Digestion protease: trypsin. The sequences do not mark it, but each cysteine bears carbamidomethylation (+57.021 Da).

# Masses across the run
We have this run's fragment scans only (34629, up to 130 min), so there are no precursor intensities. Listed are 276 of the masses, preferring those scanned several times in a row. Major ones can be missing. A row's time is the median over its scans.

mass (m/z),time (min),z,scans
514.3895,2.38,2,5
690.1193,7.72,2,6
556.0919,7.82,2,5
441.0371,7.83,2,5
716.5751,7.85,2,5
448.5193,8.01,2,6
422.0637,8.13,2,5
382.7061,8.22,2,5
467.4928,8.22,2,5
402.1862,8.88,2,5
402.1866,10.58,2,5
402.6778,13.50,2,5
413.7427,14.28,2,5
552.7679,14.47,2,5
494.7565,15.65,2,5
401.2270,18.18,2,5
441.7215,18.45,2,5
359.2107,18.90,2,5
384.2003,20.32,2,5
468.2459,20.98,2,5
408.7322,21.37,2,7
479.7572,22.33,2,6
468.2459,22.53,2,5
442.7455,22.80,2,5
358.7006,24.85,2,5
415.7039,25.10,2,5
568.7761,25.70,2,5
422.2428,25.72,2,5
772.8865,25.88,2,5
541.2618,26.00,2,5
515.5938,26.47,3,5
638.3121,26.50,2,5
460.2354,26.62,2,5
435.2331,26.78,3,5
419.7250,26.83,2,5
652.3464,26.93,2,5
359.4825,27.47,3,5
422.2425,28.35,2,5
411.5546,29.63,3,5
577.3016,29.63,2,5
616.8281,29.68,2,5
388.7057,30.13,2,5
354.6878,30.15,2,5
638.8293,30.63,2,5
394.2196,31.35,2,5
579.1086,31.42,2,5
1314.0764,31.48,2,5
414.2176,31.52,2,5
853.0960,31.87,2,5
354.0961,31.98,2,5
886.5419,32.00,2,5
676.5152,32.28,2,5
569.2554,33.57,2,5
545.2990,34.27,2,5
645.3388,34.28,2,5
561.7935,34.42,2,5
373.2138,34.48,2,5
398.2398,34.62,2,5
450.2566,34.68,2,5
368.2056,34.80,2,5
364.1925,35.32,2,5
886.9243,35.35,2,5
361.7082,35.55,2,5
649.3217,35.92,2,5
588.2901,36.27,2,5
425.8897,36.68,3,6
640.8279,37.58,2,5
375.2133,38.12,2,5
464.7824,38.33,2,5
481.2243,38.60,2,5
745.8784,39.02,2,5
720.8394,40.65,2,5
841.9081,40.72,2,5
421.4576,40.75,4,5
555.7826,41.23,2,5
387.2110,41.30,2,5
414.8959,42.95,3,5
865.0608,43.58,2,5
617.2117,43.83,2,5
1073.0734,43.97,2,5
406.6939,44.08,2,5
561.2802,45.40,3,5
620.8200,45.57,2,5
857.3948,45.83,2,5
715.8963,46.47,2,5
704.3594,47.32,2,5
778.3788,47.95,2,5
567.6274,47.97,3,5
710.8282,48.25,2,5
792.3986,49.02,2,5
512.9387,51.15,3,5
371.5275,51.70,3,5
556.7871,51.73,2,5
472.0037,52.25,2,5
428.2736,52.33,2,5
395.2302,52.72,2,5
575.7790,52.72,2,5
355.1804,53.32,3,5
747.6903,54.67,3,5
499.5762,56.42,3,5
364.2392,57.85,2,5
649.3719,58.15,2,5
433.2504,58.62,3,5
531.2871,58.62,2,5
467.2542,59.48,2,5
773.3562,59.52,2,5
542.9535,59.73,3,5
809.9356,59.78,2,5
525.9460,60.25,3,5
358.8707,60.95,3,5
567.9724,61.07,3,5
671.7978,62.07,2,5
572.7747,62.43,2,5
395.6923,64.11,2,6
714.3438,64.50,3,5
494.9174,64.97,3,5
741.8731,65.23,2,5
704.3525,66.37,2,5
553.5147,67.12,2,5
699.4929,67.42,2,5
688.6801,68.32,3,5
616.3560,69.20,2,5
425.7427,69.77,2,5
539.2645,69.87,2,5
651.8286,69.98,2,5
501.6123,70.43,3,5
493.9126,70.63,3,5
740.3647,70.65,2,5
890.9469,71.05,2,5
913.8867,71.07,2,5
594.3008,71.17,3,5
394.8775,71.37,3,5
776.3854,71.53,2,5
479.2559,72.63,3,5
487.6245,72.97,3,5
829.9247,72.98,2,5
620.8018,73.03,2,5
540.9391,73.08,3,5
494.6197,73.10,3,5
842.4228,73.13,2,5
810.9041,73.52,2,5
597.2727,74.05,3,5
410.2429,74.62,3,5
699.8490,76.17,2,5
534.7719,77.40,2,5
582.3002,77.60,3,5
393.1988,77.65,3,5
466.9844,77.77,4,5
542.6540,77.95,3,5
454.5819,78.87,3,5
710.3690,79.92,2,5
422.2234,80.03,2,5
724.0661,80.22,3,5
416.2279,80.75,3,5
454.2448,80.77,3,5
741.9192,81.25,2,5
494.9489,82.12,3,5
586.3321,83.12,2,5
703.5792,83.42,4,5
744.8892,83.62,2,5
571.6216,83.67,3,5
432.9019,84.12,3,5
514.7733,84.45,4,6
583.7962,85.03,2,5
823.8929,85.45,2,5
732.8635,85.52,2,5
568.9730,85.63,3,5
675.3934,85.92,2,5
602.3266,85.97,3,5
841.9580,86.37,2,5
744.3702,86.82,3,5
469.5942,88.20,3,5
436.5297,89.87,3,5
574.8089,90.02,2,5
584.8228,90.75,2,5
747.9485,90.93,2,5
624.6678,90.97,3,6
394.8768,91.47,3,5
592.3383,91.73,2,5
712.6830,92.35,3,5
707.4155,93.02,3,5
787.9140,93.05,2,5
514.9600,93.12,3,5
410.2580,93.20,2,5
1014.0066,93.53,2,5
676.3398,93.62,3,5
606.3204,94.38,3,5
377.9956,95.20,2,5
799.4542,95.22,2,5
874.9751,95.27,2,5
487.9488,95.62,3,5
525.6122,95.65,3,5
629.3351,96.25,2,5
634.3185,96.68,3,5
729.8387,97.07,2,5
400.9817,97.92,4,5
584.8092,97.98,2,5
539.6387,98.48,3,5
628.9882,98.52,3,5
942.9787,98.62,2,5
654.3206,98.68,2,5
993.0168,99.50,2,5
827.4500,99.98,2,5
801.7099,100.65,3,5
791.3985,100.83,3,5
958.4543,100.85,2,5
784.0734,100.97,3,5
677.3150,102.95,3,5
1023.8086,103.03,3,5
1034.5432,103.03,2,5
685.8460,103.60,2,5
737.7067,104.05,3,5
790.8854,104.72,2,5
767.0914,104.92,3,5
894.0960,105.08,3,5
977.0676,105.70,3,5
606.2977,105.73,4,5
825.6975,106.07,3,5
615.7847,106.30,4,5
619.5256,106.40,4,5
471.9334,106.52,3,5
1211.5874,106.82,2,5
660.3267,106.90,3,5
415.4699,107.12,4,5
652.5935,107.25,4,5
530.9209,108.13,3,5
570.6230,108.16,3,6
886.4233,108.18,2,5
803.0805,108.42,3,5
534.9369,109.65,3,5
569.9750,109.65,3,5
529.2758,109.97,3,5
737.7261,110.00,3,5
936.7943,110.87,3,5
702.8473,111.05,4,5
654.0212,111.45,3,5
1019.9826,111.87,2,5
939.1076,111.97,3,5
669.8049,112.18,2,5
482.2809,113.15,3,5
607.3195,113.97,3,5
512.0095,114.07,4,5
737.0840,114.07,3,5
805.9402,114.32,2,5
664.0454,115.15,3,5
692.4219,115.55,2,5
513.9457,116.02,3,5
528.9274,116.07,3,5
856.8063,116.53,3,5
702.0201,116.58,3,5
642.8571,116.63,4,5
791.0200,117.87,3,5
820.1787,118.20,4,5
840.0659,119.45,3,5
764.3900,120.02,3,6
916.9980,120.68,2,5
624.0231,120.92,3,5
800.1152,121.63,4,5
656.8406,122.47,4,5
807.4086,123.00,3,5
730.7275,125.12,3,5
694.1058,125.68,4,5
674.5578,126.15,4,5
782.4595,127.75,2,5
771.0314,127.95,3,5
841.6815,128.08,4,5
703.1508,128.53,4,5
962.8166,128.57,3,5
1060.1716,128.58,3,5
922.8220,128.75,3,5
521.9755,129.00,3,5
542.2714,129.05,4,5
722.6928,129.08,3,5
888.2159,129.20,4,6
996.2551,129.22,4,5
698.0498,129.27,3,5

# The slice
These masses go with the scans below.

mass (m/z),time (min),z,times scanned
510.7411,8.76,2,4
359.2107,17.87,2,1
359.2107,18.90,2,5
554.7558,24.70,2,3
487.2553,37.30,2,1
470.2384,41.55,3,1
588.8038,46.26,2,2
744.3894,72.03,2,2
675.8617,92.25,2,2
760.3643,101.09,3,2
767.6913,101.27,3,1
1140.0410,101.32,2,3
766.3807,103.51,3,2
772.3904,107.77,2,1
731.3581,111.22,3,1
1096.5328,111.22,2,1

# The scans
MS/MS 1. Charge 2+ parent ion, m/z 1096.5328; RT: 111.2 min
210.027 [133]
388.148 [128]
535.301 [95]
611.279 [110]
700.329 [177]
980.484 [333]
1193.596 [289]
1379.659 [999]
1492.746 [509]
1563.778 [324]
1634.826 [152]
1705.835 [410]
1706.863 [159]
Proposed sequence: SANDVAAAIGENVGGTTEAFAAR
How sure: probable
Peak labels:
y_5: 535.301
y_10: 980.484
y_12: 1193.596
y_14: 1379.659
y_15: 1492.746
y_16: 1563.778
y_17: 1634.826
b_4: 388.148
b_8: 700.329
b_7-H2O: 611.279

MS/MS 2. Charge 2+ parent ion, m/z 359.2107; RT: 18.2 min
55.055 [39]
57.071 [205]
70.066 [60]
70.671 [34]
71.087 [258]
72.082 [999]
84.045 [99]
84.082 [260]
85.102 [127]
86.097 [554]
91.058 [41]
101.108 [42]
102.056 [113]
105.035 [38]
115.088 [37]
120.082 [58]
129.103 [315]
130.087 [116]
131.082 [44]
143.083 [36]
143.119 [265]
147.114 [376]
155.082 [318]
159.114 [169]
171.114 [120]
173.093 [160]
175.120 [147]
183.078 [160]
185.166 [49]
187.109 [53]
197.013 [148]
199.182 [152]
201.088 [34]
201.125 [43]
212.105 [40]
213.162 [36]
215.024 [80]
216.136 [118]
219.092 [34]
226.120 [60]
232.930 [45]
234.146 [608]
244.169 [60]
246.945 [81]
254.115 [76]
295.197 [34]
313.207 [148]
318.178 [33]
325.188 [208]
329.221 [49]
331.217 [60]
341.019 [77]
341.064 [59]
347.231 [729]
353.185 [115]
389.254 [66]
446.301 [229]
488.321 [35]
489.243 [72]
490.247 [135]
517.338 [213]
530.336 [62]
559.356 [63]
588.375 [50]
Proposed sequence: EAAVLSK
How sure: secure
Peak labels:
y_1: 147.114
y_2: 234.146
y_3: 347.231
y_4: 446.301
y_5: 517.338
y_6: 588.375
b_2: 201.088
y_1-H2O: 129.103
y_1-NH3: 130.087
y_2-H2O: 216.136
y_3-H2O: 329.221
b_2-H2O: 183.078
b_3-H2O: 254.115
b_4-H2O: 353.185
a_1: 102.056
a_2: 173.093
AA-CO internal: 115.088
AA internal: 143.083
AV-CO internal: 143.119
AV internal: 171.114
VL-CO internal: 185.166
LS internal: 201.125
VL internal: 213.162
imm(V): 72.082
imm(E-H2O): 84.045
imm(K-NH3): 84.082
imm(L/I): 86.097
imm(K): 101.108

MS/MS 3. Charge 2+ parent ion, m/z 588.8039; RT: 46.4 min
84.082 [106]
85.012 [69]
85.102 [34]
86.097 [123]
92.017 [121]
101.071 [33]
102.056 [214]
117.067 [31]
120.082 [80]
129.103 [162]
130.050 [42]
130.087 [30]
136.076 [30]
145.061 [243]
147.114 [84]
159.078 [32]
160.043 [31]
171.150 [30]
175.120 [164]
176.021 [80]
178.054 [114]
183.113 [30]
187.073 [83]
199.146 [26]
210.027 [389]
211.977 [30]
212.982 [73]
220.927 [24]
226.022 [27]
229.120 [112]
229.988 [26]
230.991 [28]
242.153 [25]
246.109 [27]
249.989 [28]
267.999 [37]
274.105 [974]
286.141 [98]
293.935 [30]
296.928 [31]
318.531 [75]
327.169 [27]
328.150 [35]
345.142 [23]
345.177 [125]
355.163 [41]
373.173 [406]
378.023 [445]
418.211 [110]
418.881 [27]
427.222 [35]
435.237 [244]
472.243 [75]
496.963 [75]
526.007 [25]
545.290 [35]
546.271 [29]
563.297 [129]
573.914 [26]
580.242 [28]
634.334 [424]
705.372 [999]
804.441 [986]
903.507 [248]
Proposed sequence: SGEVVAAQPYR
How sure: secure
Peak labels:
y_1: 175.120
y_3: 435.237
y_4: 563.297
y_5: 634.334
y_6: 705.372
y_7: 804.441
y_8: 903.507
y_10++: 545.290
b_2: 145.061
b_3: 274.105
b_4: 373.173
b_5: 472.243
y_3-NH3: 418.211
y_4-NH3: 546.271
b_4-H2O: 355.163
a_2: 117.067
a_3: 246.109
a_4: 345.177
GE-CO internal: 159.078
VV-CO internal: 171.150
GE internal: 187.073
VV internal: 199.146
EV internal: 229.120
VAA internal: 242.153
GEV internal: 286.141
imm(Q): 101.071
imm(E): 102.056
imm(Y): 136.076

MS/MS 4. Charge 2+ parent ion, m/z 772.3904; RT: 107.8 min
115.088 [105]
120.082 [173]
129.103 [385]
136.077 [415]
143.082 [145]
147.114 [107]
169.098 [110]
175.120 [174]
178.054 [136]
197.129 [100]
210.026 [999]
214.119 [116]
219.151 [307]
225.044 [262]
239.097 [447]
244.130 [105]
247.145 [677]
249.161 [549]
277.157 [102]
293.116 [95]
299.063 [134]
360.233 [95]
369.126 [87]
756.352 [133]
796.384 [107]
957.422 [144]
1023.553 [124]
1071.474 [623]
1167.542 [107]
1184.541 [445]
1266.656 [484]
Proposed sequence: VFILNNSYMGMVR
How sure: secure
Peak labels:
y_1: 175.120
y_6: 756.352
y_8: 957.422
y_9: 1071.474
y_10: 1184.541
b_2: 247.145
b_3: 360.233
y_10-NH3: 1167.542
a_2: 219.151
imm(F): 120.082
imm(Y): 136.077

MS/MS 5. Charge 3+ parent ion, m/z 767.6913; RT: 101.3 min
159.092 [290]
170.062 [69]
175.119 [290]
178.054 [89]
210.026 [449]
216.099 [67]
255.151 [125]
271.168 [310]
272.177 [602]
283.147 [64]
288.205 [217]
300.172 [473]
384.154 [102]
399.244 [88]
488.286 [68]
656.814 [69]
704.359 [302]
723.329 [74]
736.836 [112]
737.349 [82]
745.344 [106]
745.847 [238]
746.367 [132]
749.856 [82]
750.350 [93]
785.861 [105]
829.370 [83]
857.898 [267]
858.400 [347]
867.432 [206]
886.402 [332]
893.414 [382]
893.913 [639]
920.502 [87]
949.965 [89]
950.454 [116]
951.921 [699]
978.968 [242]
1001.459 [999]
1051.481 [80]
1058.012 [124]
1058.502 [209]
Proposed sequence: none found

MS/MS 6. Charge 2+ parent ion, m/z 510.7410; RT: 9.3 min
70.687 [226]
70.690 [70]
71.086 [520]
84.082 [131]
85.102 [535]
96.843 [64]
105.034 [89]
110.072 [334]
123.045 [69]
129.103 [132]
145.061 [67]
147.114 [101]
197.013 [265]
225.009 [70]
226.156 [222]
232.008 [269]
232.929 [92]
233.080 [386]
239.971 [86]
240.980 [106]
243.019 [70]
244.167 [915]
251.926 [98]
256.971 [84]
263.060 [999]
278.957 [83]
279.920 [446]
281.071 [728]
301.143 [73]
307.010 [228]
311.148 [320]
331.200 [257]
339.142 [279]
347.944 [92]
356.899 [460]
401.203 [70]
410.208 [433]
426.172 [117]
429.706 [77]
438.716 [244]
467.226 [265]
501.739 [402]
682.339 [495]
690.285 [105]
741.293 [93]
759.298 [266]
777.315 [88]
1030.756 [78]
Proposed sequence: SGGHSTYSPK
How sure: secure
Peak labels:
y_1: 147.114
y_2: 244.167
y_3: 331.200
y_6: 682.339
y_7++: 410.208
y_8++: 438.716
y_9++: 467.226
b_2: 145.061
b_4: 339.142
b_5: 426.172
b_7: 690.285
b_8: 777.315
y_1-H2O: 129.103
y_2-H2O: 226.156
y_7-H2O++: 401.203
y_8-H2O++: 429.706
b_8-H2O: 759.298
a_4: 311.148
prec-H2O++: 501.739
imm(K-NH3): 84.082
imm(H): 110.072

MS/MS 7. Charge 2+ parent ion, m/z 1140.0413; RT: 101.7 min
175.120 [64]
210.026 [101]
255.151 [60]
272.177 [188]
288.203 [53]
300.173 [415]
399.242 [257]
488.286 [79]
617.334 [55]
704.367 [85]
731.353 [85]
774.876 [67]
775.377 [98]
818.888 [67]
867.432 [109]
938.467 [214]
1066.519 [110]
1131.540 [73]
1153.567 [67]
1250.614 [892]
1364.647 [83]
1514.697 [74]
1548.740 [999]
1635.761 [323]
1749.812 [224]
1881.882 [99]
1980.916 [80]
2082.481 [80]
Proposed sequence: WLVMNSPSNPSGAAYSEAELR
How sure: secure
Peak labels:
y_1: 175.120
y_2: 288.203
y_4: 488.286
y_5: 617.334
y_6: 704.367
y_7: 867.432
y_8: 938.467
y_10: 1066.519
y_11: 1153.567
y_12: 1250.614
y_13: 1364.647
y_15: 1548.740
y_15++: 774.876
y_16: 1635.761
y_17: 1749.812
b_2: 300.173
b_3: 399.242
b_6: 731.353
a_2: 272.177
prec-NH3++: 1131.540
y_15++ iso1: 775.377

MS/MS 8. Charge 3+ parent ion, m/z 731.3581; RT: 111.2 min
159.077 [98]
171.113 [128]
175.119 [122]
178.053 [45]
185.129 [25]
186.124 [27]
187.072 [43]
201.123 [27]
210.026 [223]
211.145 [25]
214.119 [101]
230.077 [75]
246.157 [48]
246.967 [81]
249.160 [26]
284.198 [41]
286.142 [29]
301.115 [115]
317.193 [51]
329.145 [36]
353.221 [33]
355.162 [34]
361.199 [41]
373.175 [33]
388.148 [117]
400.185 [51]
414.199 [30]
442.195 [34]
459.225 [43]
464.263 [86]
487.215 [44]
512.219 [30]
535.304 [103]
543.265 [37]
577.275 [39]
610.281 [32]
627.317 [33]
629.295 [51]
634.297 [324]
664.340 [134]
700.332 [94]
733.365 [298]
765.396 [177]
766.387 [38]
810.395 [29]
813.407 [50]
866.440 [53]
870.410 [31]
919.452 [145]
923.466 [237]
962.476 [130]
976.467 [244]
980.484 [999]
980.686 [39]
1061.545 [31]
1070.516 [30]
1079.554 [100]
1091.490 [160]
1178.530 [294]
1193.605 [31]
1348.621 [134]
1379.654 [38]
The same neutral mass as scan 1, at another charge and at about the same time. Recurring here: that scan's b_4, b_8, y_5, y_10, y_12 and y_14.
Proposed sequence: SANDVAAAIGENVGGTTEAFAAR
How sure: secure
Peak labels:
y_1: 175.119
y_2: 246.157
y_3: 317.193
y_4: 464.263
y_5: 535.304
y_6: 664.340
y_7: 765.396
y_8: 866.440
y_9: 923.466
y_10: 980.484
y_11: 1079.554
y_12: 1193.605
y_14: 1379.654
b_2: 159.077
b_4: 388.148
b_5: 487.215
b_7: 629.295
b_8: 700.332
b_9: 813.407
y_10-H2O: 962.476
y_11-H2O: 1061.545
a_5: 459.225
VA internal: 171.113
AI internal: 185.129
NV-CO internal: 186.124
GE internal: 187.072
NV internal: 214.119
ND internal: 230.077
DVA internal: 286.142
AND internal: 301.115
NDV internal: 329.145
ANDV internal: 400.185
IGEN internal: 414.199

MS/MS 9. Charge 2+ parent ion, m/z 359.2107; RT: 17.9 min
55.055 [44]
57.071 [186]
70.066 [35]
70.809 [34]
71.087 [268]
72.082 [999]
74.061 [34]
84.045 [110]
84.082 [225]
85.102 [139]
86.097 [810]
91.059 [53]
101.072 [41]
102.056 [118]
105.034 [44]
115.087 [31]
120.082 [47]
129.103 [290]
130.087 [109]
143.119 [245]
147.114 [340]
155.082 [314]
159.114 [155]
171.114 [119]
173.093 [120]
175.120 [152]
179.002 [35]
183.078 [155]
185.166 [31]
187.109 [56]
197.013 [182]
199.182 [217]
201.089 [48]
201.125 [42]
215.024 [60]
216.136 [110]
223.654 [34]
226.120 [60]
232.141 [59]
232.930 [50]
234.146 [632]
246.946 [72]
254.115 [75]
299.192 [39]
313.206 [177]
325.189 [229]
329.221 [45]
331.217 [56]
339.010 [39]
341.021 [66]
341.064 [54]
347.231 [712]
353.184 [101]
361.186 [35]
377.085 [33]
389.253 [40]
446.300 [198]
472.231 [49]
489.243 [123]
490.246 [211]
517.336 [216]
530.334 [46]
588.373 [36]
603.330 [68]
The same precursor as scan 2 and at about the same time. Shared peaks include scan 2's b_2, y_1, y_2, y_3, y_4, y_5 and y_6.
Proposed sequence: EAAVLSK
How sure: secure
Peak labels:
y_1: 147.114
y_2: 234.146
y_3: 347.231
y_4: 446.300
y_4++: 223.654
y_5: 517.336
y_6: 588.373
b_2: 201.089
y_1-H2O: 129.103
y_1-NH3: 130.087
y_2-H2O: 216.136
y_3-H2O: 329.221
b_2-H2O: 183.078
b_3-H2O: 254.115
b_4-H2O: 353.184
a_1: 102.056
a_2: 173.093
AV-CO internal: 143.119
AV internal: 171.114
LS internal: 201.125
imm(V): 72.082
imm(E-H2O): 84.045
imm(K-NH3): 84.082
imm(L/I): 86.097

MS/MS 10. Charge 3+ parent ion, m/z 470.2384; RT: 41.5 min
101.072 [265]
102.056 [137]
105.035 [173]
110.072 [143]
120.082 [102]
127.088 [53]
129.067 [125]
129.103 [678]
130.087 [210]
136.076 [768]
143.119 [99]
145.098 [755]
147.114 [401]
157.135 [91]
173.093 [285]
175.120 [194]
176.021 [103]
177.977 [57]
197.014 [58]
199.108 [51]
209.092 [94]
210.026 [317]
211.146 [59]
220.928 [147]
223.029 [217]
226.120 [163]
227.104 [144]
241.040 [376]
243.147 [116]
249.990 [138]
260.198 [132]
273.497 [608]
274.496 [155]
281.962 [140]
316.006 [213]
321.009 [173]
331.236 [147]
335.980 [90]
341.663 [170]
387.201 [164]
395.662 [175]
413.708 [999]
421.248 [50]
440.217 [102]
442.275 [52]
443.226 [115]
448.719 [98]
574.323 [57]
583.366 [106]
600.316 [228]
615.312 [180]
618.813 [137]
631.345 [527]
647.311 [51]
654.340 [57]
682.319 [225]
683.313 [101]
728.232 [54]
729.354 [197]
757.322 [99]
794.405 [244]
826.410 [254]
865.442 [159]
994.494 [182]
Proposed sequence: TANKEAYGNEALK
How sure: secure
Peak labels:
y_1: 147.114
y_2: 260.198
y_3: 331.236
y_5: 574.323
y_6: 631.345
y_7: 794.405
y_8: 865.442
y_9: 994.494
y_11++: 618.813
y_12++: 654.340
b_2: 173.093
b_6: 615.312
y_1-H2O: 129.103
y_1-NH3: 130.087
a_2: 145.098
ANKE internal: 443.226
imm(E): 102.056
imm(Y): 136.076

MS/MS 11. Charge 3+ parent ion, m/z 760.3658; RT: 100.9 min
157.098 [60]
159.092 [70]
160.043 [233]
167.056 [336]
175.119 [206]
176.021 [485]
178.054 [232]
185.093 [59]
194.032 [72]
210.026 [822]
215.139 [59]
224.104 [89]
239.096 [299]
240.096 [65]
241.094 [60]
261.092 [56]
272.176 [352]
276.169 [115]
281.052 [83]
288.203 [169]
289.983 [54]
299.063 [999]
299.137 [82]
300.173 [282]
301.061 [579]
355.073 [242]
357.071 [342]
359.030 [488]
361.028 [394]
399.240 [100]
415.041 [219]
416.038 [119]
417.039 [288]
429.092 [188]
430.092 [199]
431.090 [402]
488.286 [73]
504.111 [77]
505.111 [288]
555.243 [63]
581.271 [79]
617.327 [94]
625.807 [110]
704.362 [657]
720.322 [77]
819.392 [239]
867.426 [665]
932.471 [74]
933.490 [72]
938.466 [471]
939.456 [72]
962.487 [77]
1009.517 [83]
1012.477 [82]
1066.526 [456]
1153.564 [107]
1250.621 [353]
Same neutral mass as scan 7, at another charge. Shared peaks include that scan's y_4, y_5, y_6, y_7, y_8, y_10, y_11 and y_12.
Proposed sequence: WLVMNSPSNPSGAAYSEAELR
How sure: secure
Peak labels:
y_1: 175.119
y_2: 288.203
y_4: 488.286
y_5: 617.327
y_6: 704.362
y_7: 867.426
y_8: 938.466
y_9: 1009.517
y_10: 1066.526
y_11: 1153.564
y_12: 1250.621
y_12++: 625.807
b_2: 300.173
b_3: 399.240
b_9-NH3: 1012.477
a_2: 272.176
NSP internal: 299.137
imm(W): 159.092

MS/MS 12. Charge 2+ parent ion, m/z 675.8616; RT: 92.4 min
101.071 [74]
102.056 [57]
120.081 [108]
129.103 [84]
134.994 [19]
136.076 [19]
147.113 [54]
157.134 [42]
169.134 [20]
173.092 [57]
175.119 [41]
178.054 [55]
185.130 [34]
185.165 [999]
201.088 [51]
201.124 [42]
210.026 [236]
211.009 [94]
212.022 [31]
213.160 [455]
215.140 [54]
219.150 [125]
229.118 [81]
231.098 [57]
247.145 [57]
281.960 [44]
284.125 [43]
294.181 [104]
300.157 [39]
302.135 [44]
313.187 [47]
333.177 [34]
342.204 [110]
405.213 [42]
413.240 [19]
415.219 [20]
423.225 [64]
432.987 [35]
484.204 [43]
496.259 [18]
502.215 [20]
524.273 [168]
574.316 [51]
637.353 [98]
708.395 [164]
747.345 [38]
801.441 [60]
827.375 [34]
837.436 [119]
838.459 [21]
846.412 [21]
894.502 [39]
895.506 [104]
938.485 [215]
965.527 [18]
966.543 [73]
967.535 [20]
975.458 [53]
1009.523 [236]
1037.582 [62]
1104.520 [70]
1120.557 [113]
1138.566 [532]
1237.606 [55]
Proposed sequence: LVEATEALTEFK
How sure: secure
Peak labels:
y_1: 147.113
y_2: 294.181
y_3: 423.225
y_4: 524.273
y_5: 637.353
y_6: 708.395
y_7: 837.436
y_8: 938.485
y_9: 1009.523
y_10: 1138.566
b_2: 213.160
b_3: 342.204
b_4: 413.240
y_1-H2O: 129.103
y_3-H2O: 405.213
y_9-H2O++: 496.259
y_10-H2O: 1120.557
a_2: 185.165
AL-CO internal: 157.134
AT internal: 173.092
AL internal: 185.130
EA internal: 201.088
VE-CO internal: 201.124
LT internal: 215.140
VE internal: 229.118
TE internal: 231.098
EAT-H2O internal: 284.125
VEA internal: 300.157
EAT internal: 302.135
TEAL internal: 415.219
imm(E): 102.056
imm(F): 120.081

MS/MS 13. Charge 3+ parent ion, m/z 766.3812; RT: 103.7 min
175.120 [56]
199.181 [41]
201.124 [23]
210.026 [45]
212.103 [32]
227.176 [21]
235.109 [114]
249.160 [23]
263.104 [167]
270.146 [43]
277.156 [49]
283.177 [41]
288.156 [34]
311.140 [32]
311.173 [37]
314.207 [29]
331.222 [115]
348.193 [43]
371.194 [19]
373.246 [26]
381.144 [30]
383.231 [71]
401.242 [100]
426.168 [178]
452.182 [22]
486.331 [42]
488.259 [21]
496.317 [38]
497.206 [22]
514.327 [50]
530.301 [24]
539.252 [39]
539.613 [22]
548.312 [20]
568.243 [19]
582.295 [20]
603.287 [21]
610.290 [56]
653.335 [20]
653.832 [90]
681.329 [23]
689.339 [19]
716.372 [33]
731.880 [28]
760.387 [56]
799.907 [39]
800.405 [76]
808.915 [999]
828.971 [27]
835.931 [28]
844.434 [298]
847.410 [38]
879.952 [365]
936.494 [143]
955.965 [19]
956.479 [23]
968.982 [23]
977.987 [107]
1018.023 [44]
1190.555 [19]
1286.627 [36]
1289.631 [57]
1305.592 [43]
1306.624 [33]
Proposed sequence: DFYLAAPGGVPTQTAFSQDRR
How sure: secure
Peak labels:
y_1: 175.120
y_2: 331.222
y_11++: 653.832
y_13++: 731.880
y_14++: 760.387
y_15++: 808.915
y_16++: 844.434
y_17++: 879.952
y_18++: 936.494
y_19++: 1018.023
b_2: 263.104
b_3: 426.168
b_4: 539.252
b_5: 610.290
b_6: 681.329
y_11-NH3: 1289.631
y_15-H2O++: 799.907
y_15-NH3++: 800.405
a_2: 235.109
a_5: 582.295
a_6: 653.335
PGG internal: 212.103
YL-CO internal: 249.160
YL internal: 277.156
FY internal: 311.140
PGGV internal: 311.173
YLA internal: 348.193

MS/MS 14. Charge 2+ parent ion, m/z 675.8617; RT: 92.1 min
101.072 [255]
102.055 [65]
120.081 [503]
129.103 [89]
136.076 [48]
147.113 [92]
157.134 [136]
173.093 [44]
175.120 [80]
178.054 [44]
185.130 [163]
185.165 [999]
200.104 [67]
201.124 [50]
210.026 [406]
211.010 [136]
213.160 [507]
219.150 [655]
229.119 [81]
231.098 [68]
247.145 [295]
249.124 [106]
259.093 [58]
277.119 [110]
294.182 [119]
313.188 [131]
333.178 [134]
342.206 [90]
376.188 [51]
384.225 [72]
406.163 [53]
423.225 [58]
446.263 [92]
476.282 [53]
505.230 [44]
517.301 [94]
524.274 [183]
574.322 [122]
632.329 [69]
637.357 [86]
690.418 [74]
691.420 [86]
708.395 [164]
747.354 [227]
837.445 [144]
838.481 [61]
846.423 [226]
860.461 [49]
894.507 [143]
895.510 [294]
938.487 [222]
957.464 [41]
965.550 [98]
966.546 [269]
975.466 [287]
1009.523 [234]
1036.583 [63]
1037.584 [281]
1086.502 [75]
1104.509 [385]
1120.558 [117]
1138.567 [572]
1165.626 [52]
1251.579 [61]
The same precursor as scan 12 and at about the same time. The peaks in common include scan 12's y_3, y_4, y_5, y_6, y_7, y_8, y_9 and y_10.
Proposed sequence: LVEATEALTEFK
How sure: secure
Peak labels:
y_1: 147.113
y_2: 294.182
y_3: 423.225
y_4: 524.274
y_5: 637.357
y_6: 708.395
y_7: 837.445
y_8: 938.487
y_9: 1009.523
y_10: 1138.567
b_2: 213.160
b_3: 342.206
y_1-H2O: 129.103
y_10-H2O: 1120.558
a_2: 185.165
imm(E): 102.055
imm(F): 120.081
Probably mixed in: VFEEVDDALGEK (2+), giving b_2 247.145, y_3 333.178, b_3 376.188, y_4 446.263, b_4 505.230, y_5 517.301, y_6 632.329, y_7 747.354, y_8 846.423, y_9 975.466, y_10 1104.509, y_11 1251.579

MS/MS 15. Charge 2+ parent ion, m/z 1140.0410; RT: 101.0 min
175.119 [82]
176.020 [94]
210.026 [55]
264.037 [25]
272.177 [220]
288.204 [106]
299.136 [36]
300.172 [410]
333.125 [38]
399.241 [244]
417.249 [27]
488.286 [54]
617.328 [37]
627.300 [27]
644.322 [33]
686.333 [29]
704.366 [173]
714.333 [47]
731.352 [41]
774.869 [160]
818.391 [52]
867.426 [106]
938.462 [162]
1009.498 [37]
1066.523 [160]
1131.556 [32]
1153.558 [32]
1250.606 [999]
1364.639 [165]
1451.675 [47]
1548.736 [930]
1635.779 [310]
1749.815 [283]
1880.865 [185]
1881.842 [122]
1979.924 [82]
Same precursor as scan 7. Recurring here: that scan's y_10, y_11, y_12, y_13, y_15, y_15++, y_16 and y_17.
Proposed sequence: WLVMNSPSNPSGAAYSEAELR
How sure: secure
Peak labels:
y_1: 175.119
y_2: 288.204
y_3: 417.249
y_4: 488.286
y_5: 617.328
y_6: 704.366
y_7: 867.426
y_8: 938.462
y_9: 1009.498
y_10: 1066.523
y_11: 1153.558
y_12: 1250.606
y_13: 1364.639
y_14: 1451.675
y_15: 1548.736
y_15++: 774.869
y_16: 1635.779
y_16++: 818.391
y_17: 1749.815
y_18: 1880.865
y_19: 1979.924
b_2: 300.172
b_3: 399.241
b_5: 644.322
b_6: 731.352
b_5-NH3: 627.300
b_6-NH3: 714.333
a_2: 272.177
NSP internal: 299.136
MNS internal: 333.125

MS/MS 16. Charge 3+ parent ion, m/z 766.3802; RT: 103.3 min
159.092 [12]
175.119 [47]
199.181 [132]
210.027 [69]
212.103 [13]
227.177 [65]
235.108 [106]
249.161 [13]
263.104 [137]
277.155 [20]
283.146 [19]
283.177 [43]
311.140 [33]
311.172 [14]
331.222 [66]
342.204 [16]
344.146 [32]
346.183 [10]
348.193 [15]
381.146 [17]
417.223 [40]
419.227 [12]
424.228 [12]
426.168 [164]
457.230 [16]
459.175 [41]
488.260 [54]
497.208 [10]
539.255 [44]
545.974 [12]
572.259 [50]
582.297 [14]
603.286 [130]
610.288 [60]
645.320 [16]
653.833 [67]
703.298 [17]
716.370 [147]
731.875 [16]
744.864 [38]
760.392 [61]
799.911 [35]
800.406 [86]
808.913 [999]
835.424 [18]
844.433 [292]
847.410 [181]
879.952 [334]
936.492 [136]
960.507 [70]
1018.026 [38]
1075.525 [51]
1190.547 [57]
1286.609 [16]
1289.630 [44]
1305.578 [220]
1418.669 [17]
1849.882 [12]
The same precursor as scan 13 and at about the same time. Recurring here: scan 13's y_11++, y_13++, y_14++, y_15++, y_16++, y_17++, y_18++ and y_19++.
Proposed sequence: DFYLAAPGGVPTQTAFSQDRR
How sure: secure
Peak labels:
y_1: 175.119
y_2: 331.222
y_11++: 653.833
y_13++: 731.875
y_14++: 760.392
y_15++: 808.913
y_16++: 844.433
y_17++: 879.952
y_18++: 936.492
y_19++: 1018.026
b_2: 263.104
b_3: 426.168
b_4: 539.255
b_5: 610.288
y_11-NH3: 1289.630
y_11-NH3++: 645.320
y_15-H2O++: 799.911
y_15-NH3++: 800.406
y_16-H2O++: 835.424
a_2: 235.108
a_5: 582.297
PGG internal: 212.103
YL-CO internal: 249.161
YL internal: 277.155
FY-CO internal: 283.146
FY internal: 311.140
PGGV internal: 311.172
YLA internal: 348.193
YLAA internal: 419.227
FYL internal: 424.228

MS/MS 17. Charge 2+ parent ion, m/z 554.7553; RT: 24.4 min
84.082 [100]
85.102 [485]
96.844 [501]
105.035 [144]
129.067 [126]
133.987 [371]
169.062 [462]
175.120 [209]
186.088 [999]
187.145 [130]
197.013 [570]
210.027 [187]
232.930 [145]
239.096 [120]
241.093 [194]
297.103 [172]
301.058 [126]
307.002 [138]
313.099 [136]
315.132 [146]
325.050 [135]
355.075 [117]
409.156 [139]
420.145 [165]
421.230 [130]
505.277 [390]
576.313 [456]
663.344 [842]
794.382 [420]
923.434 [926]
Proposed sequence: GQEMSATASAR
How sure: secure
Peak labels:
y_1: 175.120
y_5: 505.277
y_6: 576.313
y_7: 663.344
y_8: 794.382
y_9: 923.434
b_2: 186.088
b_3: 315.132
b_2-NH3: 169.062

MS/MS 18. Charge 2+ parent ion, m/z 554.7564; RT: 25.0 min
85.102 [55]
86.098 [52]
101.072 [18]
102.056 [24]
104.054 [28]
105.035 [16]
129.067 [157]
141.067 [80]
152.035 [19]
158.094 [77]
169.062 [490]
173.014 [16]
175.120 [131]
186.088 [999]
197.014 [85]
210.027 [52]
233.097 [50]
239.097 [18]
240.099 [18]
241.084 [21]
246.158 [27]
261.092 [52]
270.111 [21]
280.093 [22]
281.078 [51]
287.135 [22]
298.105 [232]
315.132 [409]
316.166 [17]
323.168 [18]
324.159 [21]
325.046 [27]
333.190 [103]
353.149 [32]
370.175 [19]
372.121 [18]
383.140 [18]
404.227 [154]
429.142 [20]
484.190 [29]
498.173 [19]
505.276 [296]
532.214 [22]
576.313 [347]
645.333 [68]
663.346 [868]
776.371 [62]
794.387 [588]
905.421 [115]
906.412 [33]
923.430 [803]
Same precursor as scan 17. Shared peaks include that scan's b_2, b_3, y_1, y_5, y_6, y_7, y_8 and y_9.
Proposed sequence: GQEMSATASAR
How sure: secure
Peak labels:
y_1: 175.120
y_2: 246.158
y_3: 333.190
y_4: 404.227
y_5: 505.276
y_6: 576.313
y_7: 663.346
y_8: 794.387
y_9: 923.430
b_2: 186.088
b_3: 315.132
y_3-NH3: 316.166
y_7-H2O: 645.333
y_7-H2O++: 323.168
y_8-H2O: 776.371
y_9-H2O: 905.421
y_9-NH3: 906.412
b_2-NH3: 169.062
b_3-NH3: 298.105
b_4-NH3: 429.142
a_2: 158.094
a_3: 287.135
EM-CO internal: 233.097
EM internal: 261.092
imm(Q): 101.072
imm(E): 102.056
imm(M): 104.054

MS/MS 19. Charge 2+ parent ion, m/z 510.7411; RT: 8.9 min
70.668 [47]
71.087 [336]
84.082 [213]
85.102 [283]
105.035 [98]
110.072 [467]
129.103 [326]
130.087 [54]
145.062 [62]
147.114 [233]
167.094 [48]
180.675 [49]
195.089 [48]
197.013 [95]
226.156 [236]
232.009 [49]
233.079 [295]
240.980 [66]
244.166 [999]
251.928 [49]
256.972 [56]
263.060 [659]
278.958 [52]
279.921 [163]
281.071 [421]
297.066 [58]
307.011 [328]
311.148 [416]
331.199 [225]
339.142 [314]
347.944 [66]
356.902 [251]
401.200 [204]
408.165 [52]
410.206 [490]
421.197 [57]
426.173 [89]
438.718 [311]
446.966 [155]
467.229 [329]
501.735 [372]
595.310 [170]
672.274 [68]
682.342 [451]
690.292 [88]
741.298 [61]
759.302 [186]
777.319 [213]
The same precursor as scan 6 and at about the same time. Shared peaks include scan 6's b_8, y_1, y_2, y_3, y_6, y_7++, y_8++ and y_9++.
Proposed sequence: SGGHSTYSPK
How sure: secure
Peak labels:
y_1: 147.114
y_2: 244.166
y_3: 331.199
y_5: 595.310
y_6: 682.342
y_7++: 410.206
y_8++: 438.718
y_9++: 467.229
b_2: 145.062
b_4: 339.142
b_5: 426.173
b_7: 690.292
b_8: 777.319
y_1-H2O: 129.103
y_1-NH3: 130.087
y_2-H2O: 226.156
y_7-H2O++: 401.200
b_5-H2O: 408.165
b_7-H2O: 672.274
b_8-H2O: 759.302
a_4: 311.148
prec-H2O++: 501.735
GH-CO internal: 167.094
GH internal: 195.089
imm(K-NH3): 84.082
imm(H): 110.072

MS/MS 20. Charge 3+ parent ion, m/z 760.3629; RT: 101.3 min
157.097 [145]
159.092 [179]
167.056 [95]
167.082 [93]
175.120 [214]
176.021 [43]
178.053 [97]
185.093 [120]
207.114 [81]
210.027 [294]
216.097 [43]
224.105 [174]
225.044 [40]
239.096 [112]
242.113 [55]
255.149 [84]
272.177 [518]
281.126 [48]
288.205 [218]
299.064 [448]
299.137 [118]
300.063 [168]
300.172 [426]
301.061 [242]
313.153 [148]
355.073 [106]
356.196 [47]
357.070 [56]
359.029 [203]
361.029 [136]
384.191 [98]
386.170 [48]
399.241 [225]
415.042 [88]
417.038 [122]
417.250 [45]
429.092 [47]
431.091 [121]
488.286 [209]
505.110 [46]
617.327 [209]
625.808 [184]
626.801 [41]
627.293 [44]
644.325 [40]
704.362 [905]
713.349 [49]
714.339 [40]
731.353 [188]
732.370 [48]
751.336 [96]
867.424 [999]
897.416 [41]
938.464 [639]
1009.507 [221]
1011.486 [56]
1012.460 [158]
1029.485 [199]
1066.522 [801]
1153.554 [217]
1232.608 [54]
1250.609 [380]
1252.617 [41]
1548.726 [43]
Same neutral mass as scan 15, in a different charge state and at about the same time. Recurring here: that scan's y_6, y_7, y_8, y_9, y_10, y_11, y_12 and y_15.
Proposed sequence: WLVMNSPSNPSGAAYSEAELR
How sure: secure
Peak labels:
y_1: 175.120
y_2: 288.205
y_3: 417.250
y_4: 488.286
y_5: 617.327
y_6: 704.362
y_7: 867.424
y_8: 938.464
y_9: 1009.507
y_10: 1066.522
y_11: 1153.554
y_12: 1250.609
y_12++: 625.808
y_15: 1548.726
b_2: 300.172
b_3: 399.241
b_5: 644.325
b_6: 731.353
b_9: 1029.485
y_12-H2O: 1232.608
b_5-NH3: 627.293
b_6-H2O: 713.349
b_9-H2O: 1011.486
b_9-NH3: 1012.460
a_2: 272.177
SP-CO internal: 157.097
SP-H2O internal: 167.082
SP internal: 185.093
SGA internal: 216.097
PSG-H2O internal: 224.105
PSG internal: 242.113
NSP-H2O internal: 281.126
NSP internal: 299.137
PSGA internal: 313.153
PSGAA internal: 384.191
NSPS internal: 386.170
imm(W): 159.092

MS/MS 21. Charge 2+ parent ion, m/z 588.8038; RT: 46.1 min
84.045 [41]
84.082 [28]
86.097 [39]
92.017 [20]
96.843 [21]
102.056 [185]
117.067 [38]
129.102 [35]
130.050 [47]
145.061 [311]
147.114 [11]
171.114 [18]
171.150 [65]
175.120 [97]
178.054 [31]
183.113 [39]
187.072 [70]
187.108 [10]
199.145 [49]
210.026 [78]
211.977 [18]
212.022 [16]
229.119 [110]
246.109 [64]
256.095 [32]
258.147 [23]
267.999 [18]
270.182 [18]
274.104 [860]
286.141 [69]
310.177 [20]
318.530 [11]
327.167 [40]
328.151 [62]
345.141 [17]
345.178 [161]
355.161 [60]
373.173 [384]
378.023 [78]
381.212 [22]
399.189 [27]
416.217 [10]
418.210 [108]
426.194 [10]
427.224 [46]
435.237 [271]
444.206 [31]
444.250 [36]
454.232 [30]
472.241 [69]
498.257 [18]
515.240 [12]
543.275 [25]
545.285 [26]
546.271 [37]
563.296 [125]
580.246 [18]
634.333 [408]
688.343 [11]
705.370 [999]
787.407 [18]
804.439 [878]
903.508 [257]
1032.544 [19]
The same precursor as scan 3 and at about the same time. Shared peaks include that scan's y_1, y_3, y_4, y_5, y_6, y_7, y_8 and y_10++.
Proposed sequence: SGEVVAAQPYR
How sure: secure
Peak labels:
y_1: 175.120
y_3: 435.237
y_4: 563.296
y_5: 634.333
y_6: 705.370
y_7: 804.439
y_8: 903.508
y_9: 1032.544
y_10++: 545.285
b_2: 145.061
b_3: 274.104
b_4: 373.173
b_5: 472.241
b_6: 543.275
y_3-NH3: 418.210
y_4-NH3: 546.271
y_6-NH3: 688.343
y_7-NH3: 787.407
b_3-H2O: 256.095
b_4-H2O: 355.161
b_5-H2O: 454.232
a_2: 117.067
a_3: 246.109
a_4: 345.178
a_5: 444.250
VA internal: 171.114
VV-CO internal: 171.150
GE internal: 187.072
VV internal: 199.145
EV internal: 229.119
VVA internal: 270.182
GEV internal: 286.141
imm(E-H2O): 84.045
imm(E): 102.056

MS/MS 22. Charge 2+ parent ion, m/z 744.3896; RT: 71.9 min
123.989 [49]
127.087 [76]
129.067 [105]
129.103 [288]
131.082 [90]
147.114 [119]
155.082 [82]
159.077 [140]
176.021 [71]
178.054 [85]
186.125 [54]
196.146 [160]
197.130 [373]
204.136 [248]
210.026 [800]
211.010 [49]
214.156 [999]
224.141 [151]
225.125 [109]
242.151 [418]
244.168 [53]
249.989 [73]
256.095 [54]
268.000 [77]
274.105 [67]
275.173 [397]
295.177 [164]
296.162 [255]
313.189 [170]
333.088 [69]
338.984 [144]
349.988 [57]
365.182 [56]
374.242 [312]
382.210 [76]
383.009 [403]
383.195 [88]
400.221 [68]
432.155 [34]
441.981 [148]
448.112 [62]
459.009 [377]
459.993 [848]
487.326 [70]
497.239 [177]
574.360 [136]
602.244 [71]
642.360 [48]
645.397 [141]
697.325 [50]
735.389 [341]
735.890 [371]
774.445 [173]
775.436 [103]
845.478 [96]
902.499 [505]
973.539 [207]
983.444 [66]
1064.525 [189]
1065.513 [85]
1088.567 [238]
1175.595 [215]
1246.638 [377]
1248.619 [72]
Proposed sequence: no peptide assigned
Some peaks fit a peptide that may have been co-isolated: QIASNAGAEASIVAGK (2+), giving y_1 147.114, y_2 204.136, b_2 242.151, y_3 275.173, b_3 313.189, y_4 374.242, b_4 400.221, y_5 487.326, y_6 574.360, y_7 645.397, y_9 845.478, y_10 902.499

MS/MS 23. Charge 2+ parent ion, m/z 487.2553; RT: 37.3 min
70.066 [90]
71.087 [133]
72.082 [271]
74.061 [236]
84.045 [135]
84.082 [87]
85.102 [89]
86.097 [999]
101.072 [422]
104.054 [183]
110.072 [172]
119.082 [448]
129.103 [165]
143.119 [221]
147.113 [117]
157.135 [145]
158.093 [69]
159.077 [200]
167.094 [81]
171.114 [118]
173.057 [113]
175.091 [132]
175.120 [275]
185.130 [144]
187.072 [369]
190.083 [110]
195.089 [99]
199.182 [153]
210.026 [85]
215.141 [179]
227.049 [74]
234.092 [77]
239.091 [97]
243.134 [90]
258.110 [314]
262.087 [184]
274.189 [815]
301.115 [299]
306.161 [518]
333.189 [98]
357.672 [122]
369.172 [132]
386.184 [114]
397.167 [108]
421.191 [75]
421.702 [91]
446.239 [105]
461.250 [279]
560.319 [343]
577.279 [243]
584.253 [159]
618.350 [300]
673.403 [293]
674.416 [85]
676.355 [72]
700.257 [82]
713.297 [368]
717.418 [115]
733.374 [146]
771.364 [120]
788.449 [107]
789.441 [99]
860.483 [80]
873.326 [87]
Proposed sequence: DGQLVQTGR
How sure: probable
Peak labels:
y_1: 175.120
y_3: 333.189
y_4: 461.250
y_5: 560.319
y_6: 673.403
b_2: 173.057
b_3: 301.115
y_1-NH3: 158.093
imm(V): 72.082
imm(T): 74.061
imm(Q-NH3): 84.045
imm(L/I): 86.097
imm(Q): 101.072
Probably mixed in: MAGHMGDVR (2+), giving y_2 274.189, b_4 397.167, y_4 446.239, y_5 577.279, b_7 700.257, y_7 771.364

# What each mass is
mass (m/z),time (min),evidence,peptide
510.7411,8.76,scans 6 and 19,SGGHSTYSPK
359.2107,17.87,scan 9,EAAVLSK
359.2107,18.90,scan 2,EAAVLSK
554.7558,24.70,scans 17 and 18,GQEMSATASAR
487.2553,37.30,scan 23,DGQLVQTGR
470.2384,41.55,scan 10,TANKEAYGNEALK
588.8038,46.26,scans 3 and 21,SGEVVAAQPYR
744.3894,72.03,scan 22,no label
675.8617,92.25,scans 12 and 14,LVEATEALTEFK
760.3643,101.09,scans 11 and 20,WLVMNSPSNPSGAAYSEAELR
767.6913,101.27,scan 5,no label
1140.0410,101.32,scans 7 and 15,WLVMNSPSNPSGAAYSEAELR
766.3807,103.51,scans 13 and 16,DFYLAAPGGVPTQTAFSQDRR
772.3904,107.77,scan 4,VFILNNSYMGMVR
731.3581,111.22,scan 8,SANDVAAAIGENVGGTTEAFAAR
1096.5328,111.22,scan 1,SANDVAAAIGENVGGTTEAFAAR